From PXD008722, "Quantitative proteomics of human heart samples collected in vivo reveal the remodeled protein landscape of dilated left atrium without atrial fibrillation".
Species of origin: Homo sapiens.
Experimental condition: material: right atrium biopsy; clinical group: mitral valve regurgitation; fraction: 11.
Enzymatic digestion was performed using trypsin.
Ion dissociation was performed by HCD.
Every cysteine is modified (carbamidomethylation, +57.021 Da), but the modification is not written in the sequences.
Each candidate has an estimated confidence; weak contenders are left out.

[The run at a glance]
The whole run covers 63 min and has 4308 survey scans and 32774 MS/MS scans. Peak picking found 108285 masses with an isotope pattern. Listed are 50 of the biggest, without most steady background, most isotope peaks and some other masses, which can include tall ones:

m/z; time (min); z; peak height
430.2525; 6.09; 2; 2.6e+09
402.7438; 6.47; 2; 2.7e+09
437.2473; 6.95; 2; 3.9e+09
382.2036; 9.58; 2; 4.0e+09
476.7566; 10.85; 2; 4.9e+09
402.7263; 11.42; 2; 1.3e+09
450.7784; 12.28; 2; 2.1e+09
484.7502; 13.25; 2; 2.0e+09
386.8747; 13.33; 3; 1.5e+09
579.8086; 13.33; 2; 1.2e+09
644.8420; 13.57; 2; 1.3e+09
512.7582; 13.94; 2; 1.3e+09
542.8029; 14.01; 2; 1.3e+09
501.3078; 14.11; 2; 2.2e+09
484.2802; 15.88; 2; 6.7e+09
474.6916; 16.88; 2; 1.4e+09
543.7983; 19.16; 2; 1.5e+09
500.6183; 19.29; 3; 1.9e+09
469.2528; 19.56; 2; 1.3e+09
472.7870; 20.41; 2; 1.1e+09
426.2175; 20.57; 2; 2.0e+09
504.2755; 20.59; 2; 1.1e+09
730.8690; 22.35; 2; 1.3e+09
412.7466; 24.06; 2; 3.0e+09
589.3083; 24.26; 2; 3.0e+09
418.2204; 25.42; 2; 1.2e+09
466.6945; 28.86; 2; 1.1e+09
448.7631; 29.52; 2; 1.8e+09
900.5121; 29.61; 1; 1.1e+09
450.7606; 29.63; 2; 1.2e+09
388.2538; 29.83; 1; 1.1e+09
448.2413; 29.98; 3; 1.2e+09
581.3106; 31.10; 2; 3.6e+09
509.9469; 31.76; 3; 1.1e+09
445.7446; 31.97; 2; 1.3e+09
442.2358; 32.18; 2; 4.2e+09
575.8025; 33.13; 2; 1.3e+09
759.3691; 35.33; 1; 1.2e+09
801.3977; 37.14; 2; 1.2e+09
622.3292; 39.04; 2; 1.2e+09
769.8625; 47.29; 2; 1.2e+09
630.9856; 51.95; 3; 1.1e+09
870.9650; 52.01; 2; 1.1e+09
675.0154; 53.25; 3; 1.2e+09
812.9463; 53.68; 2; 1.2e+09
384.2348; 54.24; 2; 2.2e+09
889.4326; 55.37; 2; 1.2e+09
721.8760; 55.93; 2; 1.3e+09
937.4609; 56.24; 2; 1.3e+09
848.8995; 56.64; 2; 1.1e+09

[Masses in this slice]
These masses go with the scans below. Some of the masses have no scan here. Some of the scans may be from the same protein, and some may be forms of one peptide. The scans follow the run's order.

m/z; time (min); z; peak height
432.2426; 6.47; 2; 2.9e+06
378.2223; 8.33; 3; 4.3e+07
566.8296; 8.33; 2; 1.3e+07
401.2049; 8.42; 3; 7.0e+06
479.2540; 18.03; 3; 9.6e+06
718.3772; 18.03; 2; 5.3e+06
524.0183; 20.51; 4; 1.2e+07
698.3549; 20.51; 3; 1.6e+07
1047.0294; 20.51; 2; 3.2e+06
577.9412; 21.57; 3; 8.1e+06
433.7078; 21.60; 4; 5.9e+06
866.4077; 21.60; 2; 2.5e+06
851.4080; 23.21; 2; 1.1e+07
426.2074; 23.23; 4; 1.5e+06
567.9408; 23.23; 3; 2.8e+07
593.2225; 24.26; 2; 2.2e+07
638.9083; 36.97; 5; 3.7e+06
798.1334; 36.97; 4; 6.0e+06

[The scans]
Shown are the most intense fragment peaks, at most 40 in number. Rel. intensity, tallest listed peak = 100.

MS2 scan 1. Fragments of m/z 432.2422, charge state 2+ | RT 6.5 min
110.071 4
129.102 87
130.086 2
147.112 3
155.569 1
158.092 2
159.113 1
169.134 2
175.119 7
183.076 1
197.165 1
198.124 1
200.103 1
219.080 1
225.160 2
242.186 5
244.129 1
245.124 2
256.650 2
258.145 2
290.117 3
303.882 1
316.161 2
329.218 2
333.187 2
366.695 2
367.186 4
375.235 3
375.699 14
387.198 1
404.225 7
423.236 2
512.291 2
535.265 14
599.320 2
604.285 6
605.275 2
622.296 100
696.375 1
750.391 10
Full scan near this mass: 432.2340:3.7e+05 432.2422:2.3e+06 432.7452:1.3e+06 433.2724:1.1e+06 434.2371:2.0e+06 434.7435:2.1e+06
Assigned peaks:
- y1-NH3, 158.092
- y1, 175.119
- internal-SM, 219.080
- b2-NH3, 225.160
- b2, 242.186
- y2-NH3, 245.124
- internal-SMA, 290.117
- y3-NH3, 316.161
- b3, 329.218
- y3, 333.187
- y7-H2O++, 366.695
- y7-NH3++, 367.186
- y7++, 375.699
- y4-NH3, 387.198
- y4, 404.225
- parent-H2O++, 423.236
- y5, 535.265
- y6-H2O, 604.285
- y6-NH3, 605.275
- y6, 622.296
- y7, 750.391
Rank 1: IKSMAASR (prob. 0.99)

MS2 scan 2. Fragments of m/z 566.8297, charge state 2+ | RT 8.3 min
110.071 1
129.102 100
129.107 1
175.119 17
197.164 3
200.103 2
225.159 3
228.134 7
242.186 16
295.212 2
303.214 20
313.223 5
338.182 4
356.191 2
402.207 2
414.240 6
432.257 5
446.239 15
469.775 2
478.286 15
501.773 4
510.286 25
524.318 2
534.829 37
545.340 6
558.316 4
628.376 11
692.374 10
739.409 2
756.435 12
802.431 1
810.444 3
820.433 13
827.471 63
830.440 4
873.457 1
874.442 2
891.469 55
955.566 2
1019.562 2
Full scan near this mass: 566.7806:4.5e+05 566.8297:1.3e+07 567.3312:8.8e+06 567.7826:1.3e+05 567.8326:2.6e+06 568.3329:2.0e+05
Assigned peaks:
- y1, 175.119
- internal-AQ, 200.103
- b2-NH3, 225.159
- b2, 242.186
- b3-H2O, 295.212
- y2, 303.214
- b3, 313.223
- y5-NH3++, 338.182
- y6-NH3++, 402.207
- y7-CH4SO++, 414.240
- y3, 432.257
- y7++, 446.239
- y8-CH4SO++, 478.286
- y8-NH3++, 501.773
- y8++, 510.286
- b5-CH4SO, 524.318
- parent-CH4SO++, 534.829
- y4, 545.340
- parent-NH3++, 558.316
- y5-CH4SO, 628.376
- y5, 692.374
- y6-CH4SO, 756.435
- y6, 820.433
- y7-CH4SO, 827.471
- b7, 830.440
- y7-H2O, 873.457
- y7-NH3, 874.442
- y7, 891.469
- y8-CH4SO, 955.566
- y8, 1019.562
Rank 1: LKAQM(ox)IEKR (prob. 0.99)

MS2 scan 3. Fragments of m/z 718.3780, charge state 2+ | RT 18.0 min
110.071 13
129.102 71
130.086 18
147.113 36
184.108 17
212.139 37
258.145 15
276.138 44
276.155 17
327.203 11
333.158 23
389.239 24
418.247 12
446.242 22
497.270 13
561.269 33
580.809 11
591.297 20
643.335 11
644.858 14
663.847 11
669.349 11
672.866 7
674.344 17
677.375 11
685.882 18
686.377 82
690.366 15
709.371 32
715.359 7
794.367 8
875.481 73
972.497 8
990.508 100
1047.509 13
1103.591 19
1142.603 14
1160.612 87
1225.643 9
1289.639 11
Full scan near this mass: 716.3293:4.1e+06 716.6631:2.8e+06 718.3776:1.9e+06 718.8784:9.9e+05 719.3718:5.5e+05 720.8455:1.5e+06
Assigned peaks:
- y1-H2O, 129.102
- y1-NH3, 130.086
- y1, 147.113
- b2-CH4SO, 212.139
- y2-H2O, 258.145
- b2, 276.138
- y2, 276.155
- b3, 333.158
- y3, 389.239
- a4, 418.247
- b4, 446.242
- b5-CH4SO, 497.270
- b5, 561.269
- y5, 591.297
- y12++, 644.858
- parent-CH4SO++, 686.377
- y6, 690.366
- parent-H2O++, 709.371
- y8, 875.481
- y9-H2O, 972.497
- y9, 990.508
- b10, 1047.509
- y10, 1103.591
- b12-CH4SO, 1225.643
- b12, 1289.639
Rank 1: M(ox)KGLN(deam)GKVSDLEK (prob. 0.99)

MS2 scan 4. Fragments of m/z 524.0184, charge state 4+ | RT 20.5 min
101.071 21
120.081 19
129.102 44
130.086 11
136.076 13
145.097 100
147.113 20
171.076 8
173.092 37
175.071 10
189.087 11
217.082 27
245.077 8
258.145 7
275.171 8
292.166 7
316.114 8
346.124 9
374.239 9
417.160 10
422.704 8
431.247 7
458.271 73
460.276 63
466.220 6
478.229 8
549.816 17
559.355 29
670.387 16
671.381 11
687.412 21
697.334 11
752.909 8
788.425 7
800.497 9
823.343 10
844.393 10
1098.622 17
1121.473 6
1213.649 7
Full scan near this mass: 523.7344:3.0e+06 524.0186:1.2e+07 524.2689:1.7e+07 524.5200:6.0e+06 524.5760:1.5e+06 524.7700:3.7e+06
Assigned peaks:
- imm(Q), 101.071
- y1-H2O, 129.102
- y1-NH3, 130.086
- imm(Y), 136.076
- a2, 145.097
- y1, 147.113
- b2, 173.092
- internal-TD-CO, 189.087
- internal-TD, 217.082
- internal-DE, 245.077
- y2-NH3, 258.145
- y2, 275.171
- internal-YK, 292.166
- internal-DEA, 316.114
- internal-TDE, 346.124
- y3, 374.239
- internal-ATDE, 417.160
- internal-AYKD, 478.229
- y10++, 549.816
- y5, 559.355
- y6-NH3, 670.387
- y12++, 671.381
- y6, 687.412
- y13++, 752.909
- y14++, 788.425
- y7, 800.497
- y10, 1098.622
- y11, 1213.649
Rank 1: TATDEAYKDPSNLQGKVQK (prob. 0.99)

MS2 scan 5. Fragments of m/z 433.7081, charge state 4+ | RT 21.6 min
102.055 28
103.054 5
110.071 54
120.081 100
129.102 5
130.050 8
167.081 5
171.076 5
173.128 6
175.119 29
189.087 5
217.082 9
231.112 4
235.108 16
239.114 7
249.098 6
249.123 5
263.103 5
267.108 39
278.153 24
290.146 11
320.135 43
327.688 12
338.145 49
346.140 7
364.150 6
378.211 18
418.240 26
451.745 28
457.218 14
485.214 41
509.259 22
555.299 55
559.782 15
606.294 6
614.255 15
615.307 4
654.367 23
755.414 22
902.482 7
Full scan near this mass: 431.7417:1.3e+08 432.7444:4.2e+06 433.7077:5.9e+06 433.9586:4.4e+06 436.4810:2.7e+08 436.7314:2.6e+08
Assigned peaks:
- imm(E), 102.055
- imm(H), 110.071
- imm(F), 120.081
- y1, 175.119
- internal-TD-CO, 189.087
- internal-TD, 217.082
- internal-FT-H2O, 231.112
- internal-DF-CO, 235.108
- a2, 239.114
- b2-H2O, 249.098
- internal-FT, 249.123
- internal-DF, 263.103
- b2, 267.108
- y4++, 278.153
- y2, 290.146
- b3-H2O, 320.135
- y5++, 327.688
- b3, 338.145
- internal-TDF-H2O, 346.140
- internal-TDF, 364.150
- y6++, 378.211
- y3, 418.240
- y7++, 451.745
- a4, 457.218
- b4, 485.214
- y8++, 509.259
- y4, 555.299
- y9++, 559.782
- b5, 614.255
- y5, 654.367
- y6, 755.414
- y7, 902.482
Rank 1: HEAFETDFTVHKDR (prob. 0.99)

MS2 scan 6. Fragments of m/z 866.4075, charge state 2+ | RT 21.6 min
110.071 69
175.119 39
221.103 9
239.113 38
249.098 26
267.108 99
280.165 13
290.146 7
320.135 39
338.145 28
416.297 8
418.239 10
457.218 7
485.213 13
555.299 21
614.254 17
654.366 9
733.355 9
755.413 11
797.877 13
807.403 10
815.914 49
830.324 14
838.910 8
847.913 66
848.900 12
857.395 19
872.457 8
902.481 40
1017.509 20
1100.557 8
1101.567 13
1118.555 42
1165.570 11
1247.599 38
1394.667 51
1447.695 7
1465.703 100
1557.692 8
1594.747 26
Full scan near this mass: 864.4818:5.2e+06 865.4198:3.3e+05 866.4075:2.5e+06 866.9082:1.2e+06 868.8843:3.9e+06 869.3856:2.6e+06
Same neutral mass as scan 5, in a different charge state and at about the same time. The peaks in common include scan 5's b5, y1, y2, y3, y4, y5, y6 and y7.
Assigned peaks:
- imm(H), 110.071
- y1, 175.119
- a2, 239.113
- b2-H2O, 249.098
- b2, 267.108
- y2, 290.146
- b3-H2O, 320.135
- b3, 338.145
- y3, 418.239
- a4, 457.218
- b4, 485.213
- y4, 555.299
- b5, 614.254
- y5, 654.366
- y12++, 733.355
- y6, 755.413
- y13++, 797.877
- b7, 830.324
- parent-H2O++, 857.395
- y7, 902.481
- y8, 1017.509
- y9, 1118.555
- y10, 1247.599
- y11, 1394.667
- y12-H2O, 1447.695
- y12, 1465.703
- b13, 1557.692
- y13, 1594.747
Rank 1: HEAFETDFTVHKDR (prob. 0.99)

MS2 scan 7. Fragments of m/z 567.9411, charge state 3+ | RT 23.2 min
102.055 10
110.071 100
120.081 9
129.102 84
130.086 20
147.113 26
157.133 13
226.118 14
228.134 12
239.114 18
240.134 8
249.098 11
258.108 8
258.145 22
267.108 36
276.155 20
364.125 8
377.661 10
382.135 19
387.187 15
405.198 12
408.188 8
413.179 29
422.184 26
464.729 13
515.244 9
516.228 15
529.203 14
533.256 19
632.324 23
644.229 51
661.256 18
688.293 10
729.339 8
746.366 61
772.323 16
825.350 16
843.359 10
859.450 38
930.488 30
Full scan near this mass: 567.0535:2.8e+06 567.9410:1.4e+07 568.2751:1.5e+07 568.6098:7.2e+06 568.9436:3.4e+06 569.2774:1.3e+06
Assigned peaks:
- imm(E), 102.055
- imm(H), 110.071
- imm(F), 120.081
- y1-H2O, 129.102
- y1-NH3, 130.086
- y1, 147.113
- internal-IN, 228.134
- a2, 239.114
- b2-H2O, 249.098
- internal-QE, 258.108
- y2-H2O, 258.145
- b2, 267.108
- y2, 276.155
- b3-H2O, 364.125
- b6-H2O++, 377.661
- b3, 382.135
- y3-H2O, 387.187
- y3, 405.198
- b7-H2O++, 413.179
- b7++, 422.184
- y4-H2O, 515.244
- y4-NH3, 516.228
- b4, 529.203
- y4, 533.256
- y5, 632.324
- b5, 644.229
- y6-NH3, 729.339
- y6, 746.366
- b6, 772.323
- b7-H2O, 825.350
- b7, 843.359
- y7, 859.450
- y8, 930.488
Rank 1: HEDFDKAINVQEEK (prob. 0.99)

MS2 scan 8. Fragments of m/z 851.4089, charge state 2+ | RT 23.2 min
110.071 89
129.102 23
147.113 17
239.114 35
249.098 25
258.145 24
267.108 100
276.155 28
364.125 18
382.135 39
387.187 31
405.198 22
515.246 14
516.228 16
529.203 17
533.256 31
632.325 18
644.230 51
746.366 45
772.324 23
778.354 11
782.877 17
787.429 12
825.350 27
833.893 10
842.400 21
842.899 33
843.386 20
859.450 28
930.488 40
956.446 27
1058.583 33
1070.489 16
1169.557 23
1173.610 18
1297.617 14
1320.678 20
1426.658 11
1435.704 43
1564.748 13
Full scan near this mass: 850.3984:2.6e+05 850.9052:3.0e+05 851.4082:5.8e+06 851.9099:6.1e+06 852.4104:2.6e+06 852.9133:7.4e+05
Same neutral mass as scan 7, in a different charge state and at about the same time. Shared peaks include scan 7's y1, y2, y3, y4, y5, y6, y7 and y8.
Assigned peaks:
- imm(H), 110.071
- y1-H2O, 129.102
- y1, 147.113
- a2, 239.114
- b2-H2O, 249.098
- y2-H2O, 258.145
- b2, 267.108
- y2, 276.155
- b3-H2O, 364.125
- b3, 382.135
- y3-H2O, 387.187
- y3, 405.198
- y4-H2O, 515.246
- y4-NH3, 516.228
- b4, 529.203
- y4, 533.256
- y5, 632.325
- b5, 644.230
- y6, 746.366
- b6, 772.324
- b13++, 778.354
- y13++, 782.877
- b7-H2O, 825.350
- parent-H2O++, 842.400
- parent-NH3++, 842.899
- y7, 859.450
- y8, 930.488
- b8, 956.446
- y9, 1058.583
- b9, 1070.489
- b10, 1169.557
- y10, 1173.610
- b11, 1297.617
- y11, 1320.678
- b12, 1426.658
- y12, 1435.704
- y13, 1564.748
Rank 1: HEDFDKAINVQEEK (prob. 0.99)

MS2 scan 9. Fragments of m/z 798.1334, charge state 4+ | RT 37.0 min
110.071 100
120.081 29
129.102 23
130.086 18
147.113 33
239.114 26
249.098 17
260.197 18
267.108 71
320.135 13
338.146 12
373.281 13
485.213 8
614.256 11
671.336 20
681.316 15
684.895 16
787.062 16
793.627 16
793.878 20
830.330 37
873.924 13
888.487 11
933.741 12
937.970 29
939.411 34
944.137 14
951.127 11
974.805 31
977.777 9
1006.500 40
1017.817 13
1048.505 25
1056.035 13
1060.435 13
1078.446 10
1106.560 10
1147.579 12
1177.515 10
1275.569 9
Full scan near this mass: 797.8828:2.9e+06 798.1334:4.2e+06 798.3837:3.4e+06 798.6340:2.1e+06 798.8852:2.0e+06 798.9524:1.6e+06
Assigned peaks:
- imm(H), 110.071
- imm(F), 120.081
- y1-H2O, 129.102
- y1-NH3, 130.086
- y1, 147.113
- a2, 239.114
- b2-H2O, 249.098
- y2, 260.197
- b2, 267.108
- b3-H2O, 320.135
- b3, 338.146
- y3, 373.281
- b4, 485.213
- b5, 614.256
- y17+++, 671.336
- b17+++, 681.316
- y20+++, 787.062
- parent-NH3++++, 793.627
- parent-NH3++++ M+1, 793.878
- b7, 830.330
- y15++, 873.924
- y16++, 937.970
- b24+++, 939.411
- y24+++, 951.127
- y25+++, 974.805
- y17++, 1006.500
- y26+++, 1017.817
- y9, 1048.505
- y18++, 1056.035
- b9-H2O, 1060.435
- b9, 1078.446
- y19++, 1106.560
- y10, 1147.579
- b10, 1177.515
Rank 1: HEAFETDFTVHKDRVNDVCTNGQDLIK via the M+1 peak (prob. 0.99)

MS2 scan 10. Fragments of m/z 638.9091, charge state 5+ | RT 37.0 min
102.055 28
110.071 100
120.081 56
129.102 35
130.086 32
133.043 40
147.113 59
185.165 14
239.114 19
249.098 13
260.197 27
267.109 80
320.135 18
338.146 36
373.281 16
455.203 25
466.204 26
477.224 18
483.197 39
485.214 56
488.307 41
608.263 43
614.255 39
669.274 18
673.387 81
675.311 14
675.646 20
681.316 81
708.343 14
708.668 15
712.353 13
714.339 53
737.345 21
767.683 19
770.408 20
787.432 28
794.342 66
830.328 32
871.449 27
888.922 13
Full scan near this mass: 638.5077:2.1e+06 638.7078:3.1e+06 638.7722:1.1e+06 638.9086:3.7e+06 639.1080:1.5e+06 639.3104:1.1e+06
Assigned peaks:
- imm(E), 102.055
- imm(H), 110.071
- imm(F), 120.081
- y1-H2O, 129.102
- y1-NH3, 130.086
- imm(C(cam)), 133.043
- y1, 147.113
- a2, 239.114
- b2-H2O, 249.098
- y2, 260.197
- b2, 267.109
- b3-H2O, 320.135
- b3, 338.146
- y3, 373.281
- b4, 485.214
- y4, 488.307
- b5, 614.255
- y6, 673.387
- b17+++, 681.316
- b18+++, 714.339
- b19+++, 767.683
- y7-NH3, 770.408
- y7, 787.432
- b7, 830.328
- y8-NH3, 871.449
Rank 1: HEAFETDFTVHKDRVNDVCTNGQDLIK via the M+2 peak (prob. 0.98)

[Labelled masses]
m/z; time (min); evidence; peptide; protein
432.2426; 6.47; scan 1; IKSMAASR; SPTAN1
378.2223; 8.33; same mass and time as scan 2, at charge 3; LKAQM(ox)IEKR; SPTAN1
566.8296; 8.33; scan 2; LKAQM(ox)IEKR; SPTAN1
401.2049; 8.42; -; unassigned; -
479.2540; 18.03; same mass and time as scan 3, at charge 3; M(ox)KGLN(deam)GKVSDLEK; SPTAN1
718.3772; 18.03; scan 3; M(ox)KGLN(deam)GKVSDLEK; SPTAN1
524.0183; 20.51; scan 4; TATDEAYKDPSNLQGKVQK; SPTAN1
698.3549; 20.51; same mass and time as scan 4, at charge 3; TATDEAYKDPSNLQGKVQK; SPTAN1
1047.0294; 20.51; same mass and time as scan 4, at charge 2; TATDEAYKDPSNLQGKVQK; SPTAN1
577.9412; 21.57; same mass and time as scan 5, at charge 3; HEAFETDFTVHKDR; SPTAN1
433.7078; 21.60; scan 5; HEAFETDFTVHKDR; SPTAN1
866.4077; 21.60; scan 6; HEAFETDFTVHKDR; SPTAN1
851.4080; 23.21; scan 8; HEDFDKAINVQEEK; SPTAN1
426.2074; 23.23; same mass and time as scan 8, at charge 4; HEDFDKAINVQEEK; SPTAN1
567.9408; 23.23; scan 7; HEDFDKAINVQEEK; SPTAN1
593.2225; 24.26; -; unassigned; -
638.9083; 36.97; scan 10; HEAFETDFTVHKDRVNDVCTNGQDLIK via the M+2 peak; SPTAN1
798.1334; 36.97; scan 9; HEAFETDFTVHKDRVNDVCTNGQDLIK via the M+1 peak; SPTAN1

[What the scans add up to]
- Scans 1, 2, 3, 4, 5, 6, 7, 8, 9 and 10: 7 peptides of Spectrin alpha chain, non-erythrocytic 1 (SPTAN1, Q13813). These scans cover residues 595-613, 1487-1500, 1536-1544, 1749-1756, 1912-1938 and 1951-1963 of its 2472 residues.